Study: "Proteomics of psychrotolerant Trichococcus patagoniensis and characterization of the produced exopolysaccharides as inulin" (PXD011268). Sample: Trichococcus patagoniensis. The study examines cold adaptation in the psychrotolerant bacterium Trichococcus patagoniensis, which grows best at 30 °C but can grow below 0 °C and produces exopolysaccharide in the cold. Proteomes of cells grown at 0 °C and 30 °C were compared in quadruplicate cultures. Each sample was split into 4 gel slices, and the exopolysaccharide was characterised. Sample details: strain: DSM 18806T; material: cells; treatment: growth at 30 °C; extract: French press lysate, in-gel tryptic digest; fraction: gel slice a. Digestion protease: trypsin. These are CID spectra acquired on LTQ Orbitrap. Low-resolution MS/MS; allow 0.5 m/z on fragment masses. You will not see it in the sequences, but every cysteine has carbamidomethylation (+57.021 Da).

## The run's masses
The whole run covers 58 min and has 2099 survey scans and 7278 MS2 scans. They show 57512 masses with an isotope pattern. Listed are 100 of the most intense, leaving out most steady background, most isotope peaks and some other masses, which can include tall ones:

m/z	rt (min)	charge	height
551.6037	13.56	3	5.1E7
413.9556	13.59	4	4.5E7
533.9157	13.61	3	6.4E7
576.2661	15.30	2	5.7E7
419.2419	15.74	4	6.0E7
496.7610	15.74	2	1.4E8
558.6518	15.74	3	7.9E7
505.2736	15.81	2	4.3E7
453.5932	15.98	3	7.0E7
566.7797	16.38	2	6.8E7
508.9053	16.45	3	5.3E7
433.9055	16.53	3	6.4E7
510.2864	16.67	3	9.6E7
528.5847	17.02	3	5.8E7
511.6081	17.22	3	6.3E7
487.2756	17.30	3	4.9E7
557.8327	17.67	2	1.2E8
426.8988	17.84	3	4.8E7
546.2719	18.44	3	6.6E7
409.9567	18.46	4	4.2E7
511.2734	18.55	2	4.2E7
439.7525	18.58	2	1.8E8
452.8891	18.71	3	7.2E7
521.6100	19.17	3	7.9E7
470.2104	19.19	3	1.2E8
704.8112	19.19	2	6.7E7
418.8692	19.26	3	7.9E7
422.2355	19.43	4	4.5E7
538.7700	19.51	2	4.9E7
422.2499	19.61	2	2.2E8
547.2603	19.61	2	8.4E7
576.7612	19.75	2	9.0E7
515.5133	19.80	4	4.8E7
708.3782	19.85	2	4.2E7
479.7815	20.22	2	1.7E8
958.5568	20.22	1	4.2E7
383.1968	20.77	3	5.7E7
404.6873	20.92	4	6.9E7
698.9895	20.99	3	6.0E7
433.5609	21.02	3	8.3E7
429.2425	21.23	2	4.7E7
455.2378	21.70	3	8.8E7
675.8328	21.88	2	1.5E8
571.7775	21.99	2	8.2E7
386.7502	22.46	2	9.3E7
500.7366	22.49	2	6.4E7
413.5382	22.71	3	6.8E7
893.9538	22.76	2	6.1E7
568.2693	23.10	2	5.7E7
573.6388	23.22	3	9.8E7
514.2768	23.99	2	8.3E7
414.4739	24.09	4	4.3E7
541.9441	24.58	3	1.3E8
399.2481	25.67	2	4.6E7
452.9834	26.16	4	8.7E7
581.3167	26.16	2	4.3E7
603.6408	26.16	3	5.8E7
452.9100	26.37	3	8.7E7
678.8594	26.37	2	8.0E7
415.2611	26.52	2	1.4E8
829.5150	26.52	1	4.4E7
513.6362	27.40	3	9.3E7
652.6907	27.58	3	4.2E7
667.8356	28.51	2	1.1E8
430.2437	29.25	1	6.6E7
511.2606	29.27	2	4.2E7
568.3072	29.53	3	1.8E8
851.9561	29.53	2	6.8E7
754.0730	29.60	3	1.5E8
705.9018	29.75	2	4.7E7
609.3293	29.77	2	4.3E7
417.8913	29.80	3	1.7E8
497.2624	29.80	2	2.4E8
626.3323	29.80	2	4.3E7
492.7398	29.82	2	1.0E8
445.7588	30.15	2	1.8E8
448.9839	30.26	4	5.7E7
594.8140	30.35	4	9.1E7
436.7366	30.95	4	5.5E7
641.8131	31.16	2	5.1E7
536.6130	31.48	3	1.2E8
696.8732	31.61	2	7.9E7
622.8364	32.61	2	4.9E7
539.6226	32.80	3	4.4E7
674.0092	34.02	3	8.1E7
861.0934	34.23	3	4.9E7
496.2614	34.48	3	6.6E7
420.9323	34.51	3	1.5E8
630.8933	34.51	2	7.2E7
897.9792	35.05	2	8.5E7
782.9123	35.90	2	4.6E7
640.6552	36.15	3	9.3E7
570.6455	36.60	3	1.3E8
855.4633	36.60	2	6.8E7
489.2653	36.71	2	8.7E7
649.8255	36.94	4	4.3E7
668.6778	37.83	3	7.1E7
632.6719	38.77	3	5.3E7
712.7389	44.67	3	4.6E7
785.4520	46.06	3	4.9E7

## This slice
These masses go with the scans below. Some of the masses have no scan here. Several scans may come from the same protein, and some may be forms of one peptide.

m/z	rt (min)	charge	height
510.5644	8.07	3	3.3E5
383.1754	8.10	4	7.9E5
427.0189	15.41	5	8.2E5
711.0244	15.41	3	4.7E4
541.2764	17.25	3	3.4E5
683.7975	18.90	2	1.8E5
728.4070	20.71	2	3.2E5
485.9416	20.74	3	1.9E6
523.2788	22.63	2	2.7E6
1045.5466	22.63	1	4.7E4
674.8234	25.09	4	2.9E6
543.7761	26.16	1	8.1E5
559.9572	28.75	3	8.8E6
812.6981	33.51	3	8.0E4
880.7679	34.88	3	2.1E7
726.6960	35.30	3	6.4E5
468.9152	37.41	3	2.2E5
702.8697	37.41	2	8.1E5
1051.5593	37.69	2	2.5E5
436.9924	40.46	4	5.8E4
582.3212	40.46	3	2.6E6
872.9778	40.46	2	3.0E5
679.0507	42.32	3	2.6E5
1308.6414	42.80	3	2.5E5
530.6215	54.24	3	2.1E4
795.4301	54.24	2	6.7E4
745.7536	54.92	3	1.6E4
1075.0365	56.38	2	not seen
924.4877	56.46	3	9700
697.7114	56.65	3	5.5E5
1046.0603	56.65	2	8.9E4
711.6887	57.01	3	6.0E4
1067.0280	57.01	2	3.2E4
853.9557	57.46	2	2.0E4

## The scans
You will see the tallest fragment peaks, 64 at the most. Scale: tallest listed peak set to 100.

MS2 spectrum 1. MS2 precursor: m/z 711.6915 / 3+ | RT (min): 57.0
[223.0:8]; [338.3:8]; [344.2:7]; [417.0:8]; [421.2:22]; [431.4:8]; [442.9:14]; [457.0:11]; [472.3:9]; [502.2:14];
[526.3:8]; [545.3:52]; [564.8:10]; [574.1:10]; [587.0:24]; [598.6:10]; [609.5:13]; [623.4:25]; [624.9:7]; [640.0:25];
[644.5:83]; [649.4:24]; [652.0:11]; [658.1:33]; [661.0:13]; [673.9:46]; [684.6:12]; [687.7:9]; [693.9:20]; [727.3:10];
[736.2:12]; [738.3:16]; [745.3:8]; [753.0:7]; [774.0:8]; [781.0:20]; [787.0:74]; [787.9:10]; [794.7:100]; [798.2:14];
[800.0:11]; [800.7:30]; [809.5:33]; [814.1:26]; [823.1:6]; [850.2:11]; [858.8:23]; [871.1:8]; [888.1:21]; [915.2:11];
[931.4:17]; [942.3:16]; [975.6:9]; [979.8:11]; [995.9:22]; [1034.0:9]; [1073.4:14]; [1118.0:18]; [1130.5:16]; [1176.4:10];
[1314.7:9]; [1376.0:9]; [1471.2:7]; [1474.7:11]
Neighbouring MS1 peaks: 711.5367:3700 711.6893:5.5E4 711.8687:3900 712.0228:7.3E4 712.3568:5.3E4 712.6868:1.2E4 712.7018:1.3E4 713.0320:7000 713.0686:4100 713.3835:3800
Proposed peptide: AAEMIAAETPFDEIVGAIER (very high)
Annotation: 417.0 -> y3, 545.3 -> y5, 587.0 -> b6, 623.4 -> y11 2+, 640.0 -> b7-H2O, 644.5 -> y6, 658.1 -> b7, 673.9 -> y12 2+, 736.2 -> b14-H2O 2+, 738.3 -> y13 2+, 745.3 -> b14 2+, 774.0 -> y14 2+, 787.0 -> b8, 787.9 -> b8 isotope, 794.7 -> b15 2+, 809.5 -> y15 2+, 823.1 -> b16 2+, 858.8 -> b17 2+, 888.1 -> b9, 915.2 -> b18 2+, 931.4 -> y17 2+, 979.8 -> b19 2+, 995.9 -> y18 2+

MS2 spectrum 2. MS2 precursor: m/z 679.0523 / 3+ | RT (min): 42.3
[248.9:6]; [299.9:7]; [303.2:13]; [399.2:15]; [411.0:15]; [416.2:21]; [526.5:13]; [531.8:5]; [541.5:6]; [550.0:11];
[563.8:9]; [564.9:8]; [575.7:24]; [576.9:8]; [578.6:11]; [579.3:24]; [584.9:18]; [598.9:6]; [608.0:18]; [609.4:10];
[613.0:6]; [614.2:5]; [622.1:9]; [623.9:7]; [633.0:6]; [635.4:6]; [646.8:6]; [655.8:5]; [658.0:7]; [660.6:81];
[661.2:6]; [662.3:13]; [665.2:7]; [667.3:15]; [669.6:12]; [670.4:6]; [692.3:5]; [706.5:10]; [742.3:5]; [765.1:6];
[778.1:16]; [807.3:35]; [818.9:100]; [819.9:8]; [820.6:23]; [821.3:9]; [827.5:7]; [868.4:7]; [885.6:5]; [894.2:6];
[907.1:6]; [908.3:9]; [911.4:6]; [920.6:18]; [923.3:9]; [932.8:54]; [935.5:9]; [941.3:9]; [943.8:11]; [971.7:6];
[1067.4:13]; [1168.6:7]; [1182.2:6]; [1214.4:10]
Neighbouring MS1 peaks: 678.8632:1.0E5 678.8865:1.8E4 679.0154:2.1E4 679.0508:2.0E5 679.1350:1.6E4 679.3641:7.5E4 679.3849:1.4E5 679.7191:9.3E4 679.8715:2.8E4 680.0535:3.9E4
Proposed peptide: AVEVPLVIENPTLWNGRK (high)
Annotation: 303.2 -> y2, 399.2 -> b4, 598.9 -> y10-H2O 2+, 608.0 -> y10 2+, 609.4 -> b6, 660.6 -> y5, 818.9 -> y14 2+, 932.8 -> y16 2+, 971.7 -> y8, 1214.4 -> y10

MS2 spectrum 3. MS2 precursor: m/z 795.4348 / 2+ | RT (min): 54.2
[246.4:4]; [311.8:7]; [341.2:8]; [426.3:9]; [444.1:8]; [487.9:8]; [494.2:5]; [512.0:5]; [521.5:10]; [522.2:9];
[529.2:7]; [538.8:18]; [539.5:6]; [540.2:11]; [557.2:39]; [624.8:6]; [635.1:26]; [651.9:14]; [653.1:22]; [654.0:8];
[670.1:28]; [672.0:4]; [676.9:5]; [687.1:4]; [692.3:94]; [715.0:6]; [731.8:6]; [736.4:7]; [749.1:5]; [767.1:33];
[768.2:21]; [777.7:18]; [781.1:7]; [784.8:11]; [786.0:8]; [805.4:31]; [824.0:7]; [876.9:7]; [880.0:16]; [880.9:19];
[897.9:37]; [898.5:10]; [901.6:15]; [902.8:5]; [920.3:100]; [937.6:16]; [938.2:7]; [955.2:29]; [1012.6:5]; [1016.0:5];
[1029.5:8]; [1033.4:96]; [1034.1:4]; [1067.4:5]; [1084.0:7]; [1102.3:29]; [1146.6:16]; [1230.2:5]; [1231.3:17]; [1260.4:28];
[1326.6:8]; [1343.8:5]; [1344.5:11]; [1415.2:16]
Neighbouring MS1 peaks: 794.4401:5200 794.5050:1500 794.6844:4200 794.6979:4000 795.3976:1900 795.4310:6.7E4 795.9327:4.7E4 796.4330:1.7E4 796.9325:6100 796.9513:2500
Proposed peptide: LSENLLDLGFELAR (very high)
Annotation: 311.8 -> b3-H2O, 444.1 -> b4, 487.9 -> y4, 529.2 -> a5, 540.2 -> b5-NH3, 557.2 -> b5, 635.1 -> y5, 653.1 -> b6-NH3, 654.0 -> b6-NH3 isotope, 670.1 -> b6, 692.3 -> y6, 767.1 -> b7-H2O, 786.0 -> parent-H2O 2+, 805.4 -> y7, 898.5 -> b8, 920.3 -> y8, 938.2 -> b9-NH3, 955.2 -> b9, 1033.4 -> y9, 1102.3 -> b10, 1146.6 -> y10, 1231.3 -> b11, 1260.4 -> y11, 1326.6 -> b12-H2O, 1344.5 -> b12

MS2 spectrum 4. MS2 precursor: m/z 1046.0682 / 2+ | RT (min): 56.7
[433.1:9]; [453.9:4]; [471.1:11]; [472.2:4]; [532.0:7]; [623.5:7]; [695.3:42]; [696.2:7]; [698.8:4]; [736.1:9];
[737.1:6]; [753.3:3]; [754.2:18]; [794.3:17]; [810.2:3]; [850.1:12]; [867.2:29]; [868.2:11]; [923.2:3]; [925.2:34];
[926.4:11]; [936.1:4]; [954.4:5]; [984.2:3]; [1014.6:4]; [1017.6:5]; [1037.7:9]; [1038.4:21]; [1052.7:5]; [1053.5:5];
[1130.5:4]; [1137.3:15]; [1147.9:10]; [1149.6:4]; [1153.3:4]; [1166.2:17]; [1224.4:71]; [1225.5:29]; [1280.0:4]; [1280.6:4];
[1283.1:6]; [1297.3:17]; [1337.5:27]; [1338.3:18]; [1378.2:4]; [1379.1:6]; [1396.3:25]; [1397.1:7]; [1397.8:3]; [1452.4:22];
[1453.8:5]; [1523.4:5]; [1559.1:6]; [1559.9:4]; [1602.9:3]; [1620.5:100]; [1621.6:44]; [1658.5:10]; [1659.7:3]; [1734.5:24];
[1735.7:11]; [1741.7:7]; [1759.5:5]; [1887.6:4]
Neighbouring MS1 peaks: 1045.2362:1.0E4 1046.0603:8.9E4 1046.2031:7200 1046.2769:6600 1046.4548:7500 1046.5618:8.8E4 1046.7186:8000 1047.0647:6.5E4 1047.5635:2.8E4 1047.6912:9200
Proposed peptide: ISGVNPADISVLMVYVTQGK (very high)
Annotation: 433.1 -> y4, 453.9 -> b5-NH3, 471.1 -> b5, 472.2 -> b5 isotope, 532.0 -> y5, 695.3 -> y6, 696.2 -> y6 isotope, 736.1 -> b8-H2O, 754.2 -> b8, 794.3 -> y7, 850.1 -> b9-NH3, 867.2 -> b9, 868.2 -> b9 isotope, 925.2 -> y8, 926.4 -> y8 isotope, 936.1 -> b10-H2O, 954.4 -> b10, 1037.7 -> parent-NH3 2+, 1038.4 -> y9, 1137.3 -> y10, 1166.2 -> b12, 1224.4 -> y11, 1225.5 -> y11 isotope, 1297.3 -> b13, 1337.5 -> y12, 1338.3 -> y12 isotope, 1396.3 -> b14, 1397.1 -> b14 isotope, 1452.4 -> y13, 1523.4 -> y14, 1620.5 -> y15, 1621.6 -> y15 isotope, 1658.5 -> b16, 1659.7 -> b16 isotope, 1734.5 -> y16, 1735.7 -> y16 isotope, 1741.7 -> b17-H2O, 1759.5 -> b17, 1887.6 -> b18

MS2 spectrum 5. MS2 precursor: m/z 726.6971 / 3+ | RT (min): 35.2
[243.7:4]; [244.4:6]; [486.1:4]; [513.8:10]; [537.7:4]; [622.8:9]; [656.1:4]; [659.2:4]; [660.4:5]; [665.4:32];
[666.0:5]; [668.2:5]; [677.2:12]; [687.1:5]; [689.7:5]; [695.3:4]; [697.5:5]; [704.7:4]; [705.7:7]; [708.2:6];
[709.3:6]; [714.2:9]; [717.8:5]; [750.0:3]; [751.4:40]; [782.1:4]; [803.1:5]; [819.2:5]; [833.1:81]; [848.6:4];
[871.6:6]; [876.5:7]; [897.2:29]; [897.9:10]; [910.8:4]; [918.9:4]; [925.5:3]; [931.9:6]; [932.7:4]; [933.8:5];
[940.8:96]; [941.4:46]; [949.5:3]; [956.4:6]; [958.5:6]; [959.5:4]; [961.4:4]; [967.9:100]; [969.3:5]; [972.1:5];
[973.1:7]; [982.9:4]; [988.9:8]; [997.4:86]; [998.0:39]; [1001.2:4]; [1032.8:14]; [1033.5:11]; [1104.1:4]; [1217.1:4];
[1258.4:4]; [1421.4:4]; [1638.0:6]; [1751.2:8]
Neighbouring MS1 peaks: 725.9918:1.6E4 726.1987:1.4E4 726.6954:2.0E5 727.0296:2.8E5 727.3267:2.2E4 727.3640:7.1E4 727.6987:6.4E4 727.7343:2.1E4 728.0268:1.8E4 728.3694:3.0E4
Proposed peptide: LAISEYGAEGILQYHSSDPK (very high)
Annotation: 513.8 -> b5, 537.7 -> y9 2+, 622.8 -> y11 2+, 665.4 -> y18 3+, 677.2 -> b6, 687.1 -> y12 2+, 714.2 -> y13-NH3 2+ or y13-H2O 2+, 751.4 -> y14 2+, 833.1 -> y7, 897.2 -> y16 2+, 940.8 -> y17 2+, 967.9 -> b18 2+, 997.4 -> y18 2+, 1032.8 -> y19 2+, 1104.1 -> b11

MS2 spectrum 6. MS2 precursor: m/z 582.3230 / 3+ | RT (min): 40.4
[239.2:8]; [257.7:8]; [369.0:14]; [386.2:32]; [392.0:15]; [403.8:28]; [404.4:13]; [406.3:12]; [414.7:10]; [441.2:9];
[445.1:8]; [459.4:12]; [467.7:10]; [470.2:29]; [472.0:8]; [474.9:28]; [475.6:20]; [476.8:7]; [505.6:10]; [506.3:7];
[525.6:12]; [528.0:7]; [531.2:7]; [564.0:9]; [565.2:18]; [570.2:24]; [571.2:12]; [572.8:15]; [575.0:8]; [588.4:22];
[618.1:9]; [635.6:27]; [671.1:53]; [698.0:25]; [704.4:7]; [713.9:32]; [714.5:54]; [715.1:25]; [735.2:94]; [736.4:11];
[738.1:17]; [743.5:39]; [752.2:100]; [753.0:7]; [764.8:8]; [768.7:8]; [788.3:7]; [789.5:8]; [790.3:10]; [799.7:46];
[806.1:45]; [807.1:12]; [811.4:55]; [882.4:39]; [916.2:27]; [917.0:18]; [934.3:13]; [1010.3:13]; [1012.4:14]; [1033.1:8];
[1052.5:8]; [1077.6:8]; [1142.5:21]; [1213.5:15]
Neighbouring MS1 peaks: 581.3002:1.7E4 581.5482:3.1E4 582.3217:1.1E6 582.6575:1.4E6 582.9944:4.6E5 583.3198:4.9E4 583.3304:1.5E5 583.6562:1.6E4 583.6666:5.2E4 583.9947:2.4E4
Proposed peptide: LKPTEELQAFLAEQK (very high)
Annotation: 403.8 -> y7 2+ or y3, 406.3 -> b7 2+, 467.7 -> y8 2+, 470.2 -> b8 2+, 474.9 -> y4, 505.6 -> b9 2+, 570.2 -> b10-H2O 2+ or y5-H2O, 635.6 -> b11 2+, 671.1 -> b12 2+, 698.0 -> b6, 735.2 -> y6, 752.2 -> y13 2+, 788.3 -> y7-H2O, 799.7 -> b14 2+, 806.1 -> y7, 807.1 -> y7 isotope, 811.4 -> b7, 934.3 -> y8, 1010.3 -> b9

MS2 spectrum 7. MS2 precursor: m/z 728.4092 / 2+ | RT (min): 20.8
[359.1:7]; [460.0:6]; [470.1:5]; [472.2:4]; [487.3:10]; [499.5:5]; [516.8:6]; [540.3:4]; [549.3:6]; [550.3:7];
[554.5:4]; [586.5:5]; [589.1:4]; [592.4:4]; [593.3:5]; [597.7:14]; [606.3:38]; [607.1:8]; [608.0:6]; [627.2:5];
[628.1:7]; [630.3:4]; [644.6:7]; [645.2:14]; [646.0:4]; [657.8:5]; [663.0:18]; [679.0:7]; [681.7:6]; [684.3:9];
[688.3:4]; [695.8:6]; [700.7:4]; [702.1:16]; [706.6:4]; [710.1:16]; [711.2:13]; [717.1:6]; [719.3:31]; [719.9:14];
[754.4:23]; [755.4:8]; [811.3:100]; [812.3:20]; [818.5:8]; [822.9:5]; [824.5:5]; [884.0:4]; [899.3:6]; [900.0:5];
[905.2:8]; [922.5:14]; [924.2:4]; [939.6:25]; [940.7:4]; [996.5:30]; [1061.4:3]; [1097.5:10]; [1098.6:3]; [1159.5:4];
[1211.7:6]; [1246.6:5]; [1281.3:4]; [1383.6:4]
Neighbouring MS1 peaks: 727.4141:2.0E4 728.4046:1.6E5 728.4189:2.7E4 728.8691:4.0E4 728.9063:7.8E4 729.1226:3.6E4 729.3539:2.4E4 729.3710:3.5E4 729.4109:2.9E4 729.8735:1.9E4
Proposed peptide: MLNTGKGPAVQALR (very high)
Annotation: 460.0 -> b4, 487.3 -> y4, 586.5 -> y5, 606.3 -> y12 2+, 627.2 -> b6-H2O, 628.1 -> b6-NH3, 645.2 -> b6, 663.0 -> y13 2+, 684.3 -> b7-H2O, 702.1 -> b7, 719.3 -> parent-H2O 2+, 754.4 -> y7, 755.4 -> y7 isotope, 811.3 -> y8, 812.3 -> y8 isotope, 922.5 -> y9-NH3, 939.6 -> y9, 940.7 -> y9 isotope, 996.5 -> y10, 1097.5 -> b11 or y11, 1211.7 -> y12

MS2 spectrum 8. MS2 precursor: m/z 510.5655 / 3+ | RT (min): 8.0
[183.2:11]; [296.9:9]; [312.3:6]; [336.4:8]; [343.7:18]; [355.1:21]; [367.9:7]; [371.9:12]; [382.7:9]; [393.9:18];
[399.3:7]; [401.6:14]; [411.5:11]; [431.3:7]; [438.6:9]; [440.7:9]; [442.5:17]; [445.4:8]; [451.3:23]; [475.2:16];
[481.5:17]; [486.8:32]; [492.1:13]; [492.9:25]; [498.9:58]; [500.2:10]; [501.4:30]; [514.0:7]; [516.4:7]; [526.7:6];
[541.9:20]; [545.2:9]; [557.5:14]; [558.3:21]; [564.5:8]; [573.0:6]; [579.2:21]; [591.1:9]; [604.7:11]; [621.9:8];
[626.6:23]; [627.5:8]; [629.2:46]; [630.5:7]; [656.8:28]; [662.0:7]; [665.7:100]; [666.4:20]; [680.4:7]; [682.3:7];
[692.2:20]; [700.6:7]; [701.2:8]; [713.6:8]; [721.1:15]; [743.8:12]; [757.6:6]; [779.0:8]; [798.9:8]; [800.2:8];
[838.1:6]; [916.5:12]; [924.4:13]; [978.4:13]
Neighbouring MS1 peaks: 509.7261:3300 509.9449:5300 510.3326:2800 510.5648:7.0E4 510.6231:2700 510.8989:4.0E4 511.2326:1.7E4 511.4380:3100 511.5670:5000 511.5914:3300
Proposed peptide: AQADKDDYAHHMK (very high)
Annotation: 312.3 -> y5 2+, 393.9 -> y6 2+, 445.4 -> b8-H2O 2+, 451.3 -> y7 2+, 486.8 -> y12 3+, 558.3 -> b10 2+, 573.0 -> y9 2+, 629.2 -> b6, 630.5 -> y10 2+, 665.7 -> y11 2+, 692.2 -> b12 2+, 978.4 -> b9

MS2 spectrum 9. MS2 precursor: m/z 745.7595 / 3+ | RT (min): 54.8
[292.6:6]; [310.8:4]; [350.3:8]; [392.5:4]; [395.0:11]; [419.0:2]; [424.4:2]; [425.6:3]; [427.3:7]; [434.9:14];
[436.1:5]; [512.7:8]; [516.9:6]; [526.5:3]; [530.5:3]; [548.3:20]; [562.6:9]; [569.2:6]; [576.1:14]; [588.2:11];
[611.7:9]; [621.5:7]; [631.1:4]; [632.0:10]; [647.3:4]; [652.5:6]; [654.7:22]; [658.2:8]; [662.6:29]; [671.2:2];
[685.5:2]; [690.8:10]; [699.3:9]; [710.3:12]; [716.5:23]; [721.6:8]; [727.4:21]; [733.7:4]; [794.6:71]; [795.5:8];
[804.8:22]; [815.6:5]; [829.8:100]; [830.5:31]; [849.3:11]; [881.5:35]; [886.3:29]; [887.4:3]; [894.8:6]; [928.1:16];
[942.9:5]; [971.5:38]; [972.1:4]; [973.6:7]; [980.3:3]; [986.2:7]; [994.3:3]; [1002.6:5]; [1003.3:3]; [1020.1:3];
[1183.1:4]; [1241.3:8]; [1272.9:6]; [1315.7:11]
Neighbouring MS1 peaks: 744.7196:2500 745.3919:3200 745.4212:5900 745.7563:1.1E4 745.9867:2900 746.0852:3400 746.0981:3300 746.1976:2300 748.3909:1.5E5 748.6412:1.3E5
Proposed peptide: YEGLIAFAPFEVALPKEVIK as its M+1 isotope (low)
Annotation: 350.3 -> b3, 548.3 -> a5 or y15-NH3 3+, 576.1 -> b5, 647.3 -> b6, 794.6 -> y14 2+, 829.8 -> y15 2+, 971.5 -> y18 2+, 1272.9 -> y11

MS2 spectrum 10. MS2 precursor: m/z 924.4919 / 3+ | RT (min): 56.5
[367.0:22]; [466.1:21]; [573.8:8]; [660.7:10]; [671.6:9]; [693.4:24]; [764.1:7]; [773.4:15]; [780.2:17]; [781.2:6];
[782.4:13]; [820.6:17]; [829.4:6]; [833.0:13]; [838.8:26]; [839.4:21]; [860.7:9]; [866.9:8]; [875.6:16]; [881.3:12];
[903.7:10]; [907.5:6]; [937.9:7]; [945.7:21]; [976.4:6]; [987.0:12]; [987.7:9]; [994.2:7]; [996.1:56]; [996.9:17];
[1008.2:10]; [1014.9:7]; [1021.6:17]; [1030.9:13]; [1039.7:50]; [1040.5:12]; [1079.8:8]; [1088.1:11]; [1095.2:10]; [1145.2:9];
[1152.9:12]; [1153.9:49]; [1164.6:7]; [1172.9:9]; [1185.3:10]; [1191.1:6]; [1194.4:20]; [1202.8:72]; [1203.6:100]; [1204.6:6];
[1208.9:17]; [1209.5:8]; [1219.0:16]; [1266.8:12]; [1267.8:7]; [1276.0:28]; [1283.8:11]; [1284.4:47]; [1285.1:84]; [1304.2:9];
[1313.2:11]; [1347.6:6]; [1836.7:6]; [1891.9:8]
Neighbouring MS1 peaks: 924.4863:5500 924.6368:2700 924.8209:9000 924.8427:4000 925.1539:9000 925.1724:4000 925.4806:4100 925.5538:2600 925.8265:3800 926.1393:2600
Proposed peptide: no confident match

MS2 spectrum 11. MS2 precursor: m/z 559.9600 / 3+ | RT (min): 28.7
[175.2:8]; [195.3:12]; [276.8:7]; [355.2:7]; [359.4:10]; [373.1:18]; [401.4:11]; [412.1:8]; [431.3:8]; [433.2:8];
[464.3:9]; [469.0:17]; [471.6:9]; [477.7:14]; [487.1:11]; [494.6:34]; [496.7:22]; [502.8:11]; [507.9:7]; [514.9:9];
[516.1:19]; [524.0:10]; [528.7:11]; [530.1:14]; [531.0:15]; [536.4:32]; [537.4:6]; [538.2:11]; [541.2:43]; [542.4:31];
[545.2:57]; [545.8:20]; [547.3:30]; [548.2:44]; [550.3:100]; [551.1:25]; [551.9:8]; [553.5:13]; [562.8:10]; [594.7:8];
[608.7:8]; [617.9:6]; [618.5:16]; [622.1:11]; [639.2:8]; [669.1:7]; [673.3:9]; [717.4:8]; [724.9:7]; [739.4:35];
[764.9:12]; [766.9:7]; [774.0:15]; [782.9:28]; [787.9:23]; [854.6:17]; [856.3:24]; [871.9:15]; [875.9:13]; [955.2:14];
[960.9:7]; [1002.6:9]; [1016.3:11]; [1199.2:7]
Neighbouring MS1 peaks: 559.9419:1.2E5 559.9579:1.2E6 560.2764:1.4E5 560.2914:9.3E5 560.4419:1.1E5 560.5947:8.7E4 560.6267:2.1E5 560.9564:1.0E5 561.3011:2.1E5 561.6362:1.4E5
Proposed peptide: no reliable match

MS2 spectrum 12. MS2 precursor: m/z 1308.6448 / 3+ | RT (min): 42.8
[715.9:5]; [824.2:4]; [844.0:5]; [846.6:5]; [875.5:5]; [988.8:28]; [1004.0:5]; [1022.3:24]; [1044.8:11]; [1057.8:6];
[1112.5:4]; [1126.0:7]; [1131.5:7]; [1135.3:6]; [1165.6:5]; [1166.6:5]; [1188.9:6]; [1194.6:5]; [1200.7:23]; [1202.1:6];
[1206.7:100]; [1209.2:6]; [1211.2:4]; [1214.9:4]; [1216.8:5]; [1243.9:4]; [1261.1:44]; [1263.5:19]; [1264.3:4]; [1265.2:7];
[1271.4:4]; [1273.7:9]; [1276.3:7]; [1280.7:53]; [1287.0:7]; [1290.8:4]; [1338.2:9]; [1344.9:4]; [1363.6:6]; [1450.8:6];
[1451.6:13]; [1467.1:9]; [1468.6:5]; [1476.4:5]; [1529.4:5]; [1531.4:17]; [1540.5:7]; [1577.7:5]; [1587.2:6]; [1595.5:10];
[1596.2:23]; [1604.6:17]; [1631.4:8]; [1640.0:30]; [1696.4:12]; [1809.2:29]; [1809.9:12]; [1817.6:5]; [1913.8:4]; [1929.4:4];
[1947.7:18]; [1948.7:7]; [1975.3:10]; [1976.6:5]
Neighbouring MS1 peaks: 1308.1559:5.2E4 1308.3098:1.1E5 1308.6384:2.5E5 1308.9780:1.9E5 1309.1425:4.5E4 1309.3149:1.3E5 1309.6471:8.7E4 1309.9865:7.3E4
Proposed peptide: unidentified

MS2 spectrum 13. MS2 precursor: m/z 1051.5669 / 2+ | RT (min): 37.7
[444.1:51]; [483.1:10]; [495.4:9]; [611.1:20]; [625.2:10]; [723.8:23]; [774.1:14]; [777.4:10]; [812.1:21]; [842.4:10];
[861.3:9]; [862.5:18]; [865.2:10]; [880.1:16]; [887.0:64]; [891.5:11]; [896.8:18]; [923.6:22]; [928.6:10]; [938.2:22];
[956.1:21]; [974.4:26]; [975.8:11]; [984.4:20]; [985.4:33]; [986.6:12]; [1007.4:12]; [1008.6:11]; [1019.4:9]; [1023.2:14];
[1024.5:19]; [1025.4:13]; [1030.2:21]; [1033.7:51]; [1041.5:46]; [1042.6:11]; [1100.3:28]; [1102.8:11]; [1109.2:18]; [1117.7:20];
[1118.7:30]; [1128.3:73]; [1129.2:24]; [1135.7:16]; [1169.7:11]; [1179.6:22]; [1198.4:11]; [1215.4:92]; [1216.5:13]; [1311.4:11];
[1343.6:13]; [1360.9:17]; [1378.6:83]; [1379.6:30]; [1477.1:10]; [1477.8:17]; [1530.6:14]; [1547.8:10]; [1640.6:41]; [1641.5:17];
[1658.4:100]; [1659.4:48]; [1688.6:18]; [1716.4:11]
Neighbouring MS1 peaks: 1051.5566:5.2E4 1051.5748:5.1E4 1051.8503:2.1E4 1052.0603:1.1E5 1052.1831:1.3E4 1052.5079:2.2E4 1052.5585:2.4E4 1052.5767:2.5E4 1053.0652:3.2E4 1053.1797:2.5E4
Proposed peptide: IIIGDLVYSSGPNNSQPSIK (high)
Annotation: 444.1 -> y4, 625.2 -> b6, 938.2 -> y18 2+, 974.4 -> b9, 984.4 -> y9, 1041.5 -> y10, 1128.3 -> y11, 1129.2 -> y11 isotope, 1215.4 -> y12, 1216.5 -> y12 isotope, 1311.4 -> b13-H2O, 1378.6 -> y13, 1379.6 -> y13 isotope, 1477.8 -> y14, 1530.6 -> b15, 1640.6 -> b16-H2O, 1641.5 -> b16-H2O isotope, 1658.4 -> b16, 1659.4 -> b16 isotope

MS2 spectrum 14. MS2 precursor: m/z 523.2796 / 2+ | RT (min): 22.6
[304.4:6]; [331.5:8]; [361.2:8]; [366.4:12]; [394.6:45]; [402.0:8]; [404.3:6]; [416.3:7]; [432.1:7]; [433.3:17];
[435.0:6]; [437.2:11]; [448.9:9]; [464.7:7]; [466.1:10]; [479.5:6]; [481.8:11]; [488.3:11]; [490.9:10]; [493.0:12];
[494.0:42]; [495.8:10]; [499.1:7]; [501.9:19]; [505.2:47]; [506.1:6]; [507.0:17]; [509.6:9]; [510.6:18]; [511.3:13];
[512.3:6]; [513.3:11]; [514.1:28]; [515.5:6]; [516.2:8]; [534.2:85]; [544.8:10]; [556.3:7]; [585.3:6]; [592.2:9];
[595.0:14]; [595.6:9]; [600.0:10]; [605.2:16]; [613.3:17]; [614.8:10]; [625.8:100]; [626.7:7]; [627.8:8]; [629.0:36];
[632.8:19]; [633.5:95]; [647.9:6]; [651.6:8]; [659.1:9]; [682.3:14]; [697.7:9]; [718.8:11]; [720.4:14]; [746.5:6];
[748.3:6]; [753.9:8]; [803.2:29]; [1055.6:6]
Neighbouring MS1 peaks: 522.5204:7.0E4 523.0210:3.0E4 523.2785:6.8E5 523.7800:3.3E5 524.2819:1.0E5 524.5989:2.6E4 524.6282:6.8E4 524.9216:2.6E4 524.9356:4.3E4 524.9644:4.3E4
Proposed peptide: EIGLVTEER (high)
Annotation: 304.4 -> y2, 433.3 -> y3, 516.2 -> y4-H2O, 534.2 -> y4, 585.3 -> a6, 613.3 -> b6, 633.5 -> y5, 746.5 -> y6, 803.2 -> y7

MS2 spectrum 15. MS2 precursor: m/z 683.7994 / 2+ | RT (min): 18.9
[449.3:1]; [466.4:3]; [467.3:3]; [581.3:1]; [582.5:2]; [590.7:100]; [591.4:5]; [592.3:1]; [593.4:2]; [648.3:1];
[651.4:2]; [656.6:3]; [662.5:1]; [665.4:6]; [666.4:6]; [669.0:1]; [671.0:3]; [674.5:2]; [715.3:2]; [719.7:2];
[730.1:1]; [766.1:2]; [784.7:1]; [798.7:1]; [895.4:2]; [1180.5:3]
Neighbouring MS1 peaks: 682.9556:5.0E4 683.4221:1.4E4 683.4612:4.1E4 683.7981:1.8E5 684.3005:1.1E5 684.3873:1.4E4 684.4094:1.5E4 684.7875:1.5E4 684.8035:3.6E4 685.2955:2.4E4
Proposed peptide: SVPGMENAQM(+15.99)MR (low); SVPGMENAQMM(+15.99)R (low)
Annotation, taking the likeliest candidate: 590.7 -> y10 2+, 715.3 -> b7, 1180.5 -> y10

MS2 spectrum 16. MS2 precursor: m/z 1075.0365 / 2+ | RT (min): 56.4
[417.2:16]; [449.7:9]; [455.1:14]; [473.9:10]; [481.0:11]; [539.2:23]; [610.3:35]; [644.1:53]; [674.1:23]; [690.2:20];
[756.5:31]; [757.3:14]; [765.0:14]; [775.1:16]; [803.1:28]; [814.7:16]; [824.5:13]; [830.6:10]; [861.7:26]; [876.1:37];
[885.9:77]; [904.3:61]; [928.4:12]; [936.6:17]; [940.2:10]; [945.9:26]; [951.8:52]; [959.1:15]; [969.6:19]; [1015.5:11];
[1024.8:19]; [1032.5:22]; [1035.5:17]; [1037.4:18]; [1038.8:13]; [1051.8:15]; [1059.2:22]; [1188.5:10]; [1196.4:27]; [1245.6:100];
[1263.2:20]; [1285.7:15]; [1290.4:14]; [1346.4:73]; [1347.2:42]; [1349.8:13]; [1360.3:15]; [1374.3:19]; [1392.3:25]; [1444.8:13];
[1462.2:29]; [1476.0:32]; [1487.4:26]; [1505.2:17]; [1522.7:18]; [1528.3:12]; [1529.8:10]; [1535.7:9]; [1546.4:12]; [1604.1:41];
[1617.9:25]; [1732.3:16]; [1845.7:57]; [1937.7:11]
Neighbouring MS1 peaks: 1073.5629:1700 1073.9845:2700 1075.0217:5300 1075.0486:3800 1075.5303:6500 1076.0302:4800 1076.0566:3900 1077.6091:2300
Against scan 1, this peptide measures about 16.01 Da heavier. The peaks in common include that scan's y3 and y6. Moved by the same mass: that scan's b7 to 674.1, b8 to 803.1, b9 to 904.3.
Proposed peptide: AAEM(+15.99)IAAETPFDEIVGAIER (very high)
Annotation: 417.2 -> y3, 644.1 -> y6, 674.1 -> b7, 757.3 -> y7, 775.1 -> a8, 803.1 -> b8, 904.3 -> b9, 1245.6 -> y11, 1263.2 -> b12, 1346.4 -> y12, 1374.3 -> b13-H2O, 1392.3 -> b13, 1487.4 -> b14-H2O, 1546.4 -> y14, 1845.7 -> b18

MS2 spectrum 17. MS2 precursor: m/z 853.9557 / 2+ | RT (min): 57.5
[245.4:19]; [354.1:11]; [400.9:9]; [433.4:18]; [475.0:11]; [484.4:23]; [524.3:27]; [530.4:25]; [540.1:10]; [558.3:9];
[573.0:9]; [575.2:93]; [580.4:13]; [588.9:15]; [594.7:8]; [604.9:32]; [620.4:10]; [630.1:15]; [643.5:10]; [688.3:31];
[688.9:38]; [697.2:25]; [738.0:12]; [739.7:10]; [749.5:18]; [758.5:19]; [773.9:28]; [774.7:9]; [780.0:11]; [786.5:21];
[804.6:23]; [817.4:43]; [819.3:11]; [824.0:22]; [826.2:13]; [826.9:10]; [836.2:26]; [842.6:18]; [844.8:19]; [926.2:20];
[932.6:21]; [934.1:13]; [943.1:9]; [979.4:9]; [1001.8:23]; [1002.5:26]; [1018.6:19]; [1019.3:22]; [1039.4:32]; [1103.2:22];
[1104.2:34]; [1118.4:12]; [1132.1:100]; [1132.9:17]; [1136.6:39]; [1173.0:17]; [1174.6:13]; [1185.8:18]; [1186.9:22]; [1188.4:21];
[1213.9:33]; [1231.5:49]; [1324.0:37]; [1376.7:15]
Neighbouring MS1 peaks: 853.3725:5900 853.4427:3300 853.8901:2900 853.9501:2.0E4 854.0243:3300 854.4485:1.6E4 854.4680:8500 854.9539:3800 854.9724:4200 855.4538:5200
Proposed peptide: FNDVIDALMIPFGVR (very high)
Annotation: 575.2 -> y5, 688.3 -> y6, 819.3 -> y7, 844.8 -> parent-H2O 2+, 932.6 -> y8, 1019.3 -> b9, 1118.4 -> y10, 1231.5 -> y11, 1376.7 -> b12

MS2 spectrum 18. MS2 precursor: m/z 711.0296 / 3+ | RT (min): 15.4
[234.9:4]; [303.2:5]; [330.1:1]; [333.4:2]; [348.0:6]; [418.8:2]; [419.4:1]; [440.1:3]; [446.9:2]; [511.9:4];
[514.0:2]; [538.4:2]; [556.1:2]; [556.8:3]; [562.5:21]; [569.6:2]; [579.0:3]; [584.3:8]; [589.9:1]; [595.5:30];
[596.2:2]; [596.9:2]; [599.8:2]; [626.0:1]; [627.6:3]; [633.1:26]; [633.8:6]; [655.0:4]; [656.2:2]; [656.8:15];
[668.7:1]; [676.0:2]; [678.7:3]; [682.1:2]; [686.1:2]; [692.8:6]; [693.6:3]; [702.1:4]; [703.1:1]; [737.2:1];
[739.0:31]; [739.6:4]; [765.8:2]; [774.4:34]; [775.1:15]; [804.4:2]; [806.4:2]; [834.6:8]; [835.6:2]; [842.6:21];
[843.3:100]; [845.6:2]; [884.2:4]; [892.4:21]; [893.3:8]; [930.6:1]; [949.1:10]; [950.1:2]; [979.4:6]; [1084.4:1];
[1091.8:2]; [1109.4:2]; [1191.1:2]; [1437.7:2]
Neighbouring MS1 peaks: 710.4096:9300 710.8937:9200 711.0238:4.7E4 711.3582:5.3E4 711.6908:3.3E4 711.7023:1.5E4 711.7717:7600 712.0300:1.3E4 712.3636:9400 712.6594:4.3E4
Proposed peptide: YAIVHANNPEKAEAYRER (very high)
Annotation: 234.9 -> b2, 348.0 -> b3, 511.9 -> y8 2+, 562.5 -> y14 3+, 584.3 -> b5, 595.5 -> y15 3+, 633.1 -> y16 3+, 656.8 -> y17 3+, 739.0 -> y12 2+, 774.4 -> y13 2+, 843.3 -> y14 2+, 892.4 -> y15 2+, 949.1 -> y16 2+, 1109.4 -> b10

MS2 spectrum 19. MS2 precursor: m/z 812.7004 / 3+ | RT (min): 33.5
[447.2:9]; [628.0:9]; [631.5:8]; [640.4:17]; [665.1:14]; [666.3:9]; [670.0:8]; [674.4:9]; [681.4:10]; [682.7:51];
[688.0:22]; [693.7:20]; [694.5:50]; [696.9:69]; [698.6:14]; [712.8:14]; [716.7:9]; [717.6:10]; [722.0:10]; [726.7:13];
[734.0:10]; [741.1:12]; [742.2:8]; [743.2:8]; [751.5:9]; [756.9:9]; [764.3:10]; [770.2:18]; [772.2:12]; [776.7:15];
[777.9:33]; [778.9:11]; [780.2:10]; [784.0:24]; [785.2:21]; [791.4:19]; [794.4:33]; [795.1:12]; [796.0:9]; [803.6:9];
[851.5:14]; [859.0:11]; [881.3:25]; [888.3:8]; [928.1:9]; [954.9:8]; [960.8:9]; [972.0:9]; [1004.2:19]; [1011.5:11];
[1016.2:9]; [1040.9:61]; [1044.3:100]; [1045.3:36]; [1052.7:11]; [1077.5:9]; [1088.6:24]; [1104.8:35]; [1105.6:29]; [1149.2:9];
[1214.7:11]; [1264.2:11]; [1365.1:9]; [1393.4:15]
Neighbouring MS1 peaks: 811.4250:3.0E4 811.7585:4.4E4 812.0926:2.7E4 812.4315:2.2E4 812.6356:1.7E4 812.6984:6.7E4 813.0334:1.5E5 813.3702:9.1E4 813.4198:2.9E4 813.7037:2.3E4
Proposed peptide: FIKQDEDQAM(+15.99)GIYFDDGNWK (very high)
Annotation: 447.2 -> y3, 640.4 -> b11 2+, 681.4 -> y11 2+, 696.9 -> b12 2+, 716.7 -> y12 2+, 734.0 -> y6, 743.2 -> b6-H2O, 777.9 -> b13 2+, 881.3 -> y7, 1004.2 -> b8, 1044.3 -> y8, 1045.3 -> y8 isotope, 1052.7 -> b18 2+, 1088.6 -> y18 2+

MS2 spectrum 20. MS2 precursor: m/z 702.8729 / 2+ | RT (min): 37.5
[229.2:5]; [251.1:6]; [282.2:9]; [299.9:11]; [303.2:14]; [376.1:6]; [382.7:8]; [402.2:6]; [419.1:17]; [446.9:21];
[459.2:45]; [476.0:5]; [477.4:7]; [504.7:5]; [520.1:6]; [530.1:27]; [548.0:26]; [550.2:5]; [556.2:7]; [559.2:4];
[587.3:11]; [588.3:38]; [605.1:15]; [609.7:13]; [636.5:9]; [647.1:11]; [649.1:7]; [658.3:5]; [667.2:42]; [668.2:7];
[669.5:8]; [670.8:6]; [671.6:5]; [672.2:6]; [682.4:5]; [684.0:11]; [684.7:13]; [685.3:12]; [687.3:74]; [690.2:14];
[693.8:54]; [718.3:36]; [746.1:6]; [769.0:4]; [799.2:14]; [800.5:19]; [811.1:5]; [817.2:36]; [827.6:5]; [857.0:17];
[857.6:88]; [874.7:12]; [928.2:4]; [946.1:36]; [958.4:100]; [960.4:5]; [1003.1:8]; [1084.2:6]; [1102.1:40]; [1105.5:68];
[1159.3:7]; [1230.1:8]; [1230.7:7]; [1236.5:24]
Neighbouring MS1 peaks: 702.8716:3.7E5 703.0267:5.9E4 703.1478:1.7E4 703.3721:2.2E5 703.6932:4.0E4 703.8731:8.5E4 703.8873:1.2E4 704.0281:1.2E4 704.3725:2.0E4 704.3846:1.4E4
Proposed peptide: APMFTGIVEGVGAR (very high)
Annotation: 282.2 -> b3-H2O, 299.9 -> b3, 303.2 -> y3, 402.2 -> y4, 419.1 -> a4, 446.9 -> b4, 459.2 -> y5, 520.1 -> a5, 530.1 -> b5-H2O, 548.0 -> b5, 587.3 -> b6-H2O, 588.3 -> y6, 605.1 -> b6, 609.7 -> y12-H2O 2+, 667.2 -> y13 2+, 687.3 -> y7, 690.2 -> a7, 693.8 -> parent-H2O 2+, 718.3 -> b7, 799.2 -> b8-H2O, 800.5 -> y8, 817.2 -> b8, 857.6 -> y9, 928.2 -> b9-H2O, 958.4 -> y10, 1105.5 -> y11, 1159.3 -> b12, 1230.7 -> b13, 1236.5 -> y12

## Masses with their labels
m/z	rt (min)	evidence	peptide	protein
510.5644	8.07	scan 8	AQADKDDYAHHMK	mnmG
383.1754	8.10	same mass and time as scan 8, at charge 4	AQADKDDYAHHMK	mnmG
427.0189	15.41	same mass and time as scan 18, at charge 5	YAIVHANNPEKAEAYRER	DhaL domain-containing protein (A0A2T5ILD7)
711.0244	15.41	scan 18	YAIVHANNPEKAEAYRER	DhaL domain-containing protein (A0A2T5ILD7)
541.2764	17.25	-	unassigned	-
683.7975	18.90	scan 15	SVPGMENAQM(+15.99)MR (site uncertain)	mnmG
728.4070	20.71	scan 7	MLNTGKGPAVQALR	mnmG
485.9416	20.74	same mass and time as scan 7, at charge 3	MLNTGKGPAVQALR	mnmG
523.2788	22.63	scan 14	EIGLVTEER	mnmG
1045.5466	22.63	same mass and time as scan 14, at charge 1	EIGLVTEER	mnmG
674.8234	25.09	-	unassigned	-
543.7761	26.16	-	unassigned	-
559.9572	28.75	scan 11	unassigned	-
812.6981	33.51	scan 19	FIKQDEDQAM(+15.99)GIYFDDGNWK	Beta-galactosidase (A0A2T5IG11)
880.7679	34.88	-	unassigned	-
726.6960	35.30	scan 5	LAISEYGAEGILQYHSSDPK	Beta-galactosidase (A0A2T5IG11)
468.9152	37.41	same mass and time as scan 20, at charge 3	APMFTGIVEGVGAR	mnmG
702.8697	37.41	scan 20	APMFTGIVEGVGAR	mnmG
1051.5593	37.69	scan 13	IIIGDLVYSSGPNNSQPSIK	mnmG
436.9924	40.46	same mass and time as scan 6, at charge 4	LKPTEELQAFLAEQK	mnmG
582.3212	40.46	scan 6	LKPTEELQAFLAEQK	mnmG
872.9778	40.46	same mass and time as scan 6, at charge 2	LKPTEELQAFLAEQK	mnmG
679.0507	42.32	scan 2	AVEVPLVIENPTLWNGRK	Beta-galactosidase (A0A2T5IG11)
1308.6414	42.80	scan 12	unassigned	-
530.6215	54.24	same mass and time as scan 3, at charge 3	LSENLLDLGFELAR	mnmG
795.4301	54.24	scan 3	LSENLLDLGFELAR	mnmG
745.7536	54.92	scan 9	YEGLIAFAPFEVALPKEVIK as its M+1 isotope (uncertain)	mnmG, if the peptide is right
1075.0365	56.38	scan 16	AAEM(+15.99)IAAETPFDEIVGAIER	DhaL domain-containing protein (A0A2T5ILD7)
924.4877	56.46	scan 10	unassigned	-
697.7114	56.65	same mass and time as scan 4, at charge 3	ISGVNPADISVLMVYVTQGK	mnmG
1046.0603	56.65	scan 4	ISGVNPADISVLMVYVTQGK	mnmG
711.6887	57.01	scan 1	AAEMIAAETPFDEIVGAIER	DhaL domain-containing protein (A0A2T5ILD7)
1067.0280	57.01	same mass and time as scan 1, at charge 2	AAEMIAAETPFDEIVGAIER	DhaL domain-containing protein (A0A2T5ILD7)
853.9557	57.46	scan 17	FNDVIDALMIPFGVR	Beta-galactosidase (A0A2T5IG11)

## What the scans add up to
- Scans 1, 16 and 18: 2 peptides of DhaL domain-containing protein (C8U37_1079, A0A2T5ILD7). These scans cover residues 443-462 and 542-559 of its 597 residues.
- Scans 2, 5, 17 and 19: 4 peptides of Beta-galactosidase (C8U37_11660, A0A2T5IG11). These scans cover residues 13-32, 228-245, 259-273 and 478-497 of its 768 residues.
- Scans 3, 4, 6, 7, 8, 13, 14, 15 and 20: 9 peptides of tRNA uridine 5-carboxymethylaminomethyl modification enzyme MnmG (mnmG, A0A2T5IIG2). These scans cover residues 85-111, 165-198, 265-278, 330-341, 457-465, 488-502 and 606-625 of its 631 residues. Scan 9 may belong here too.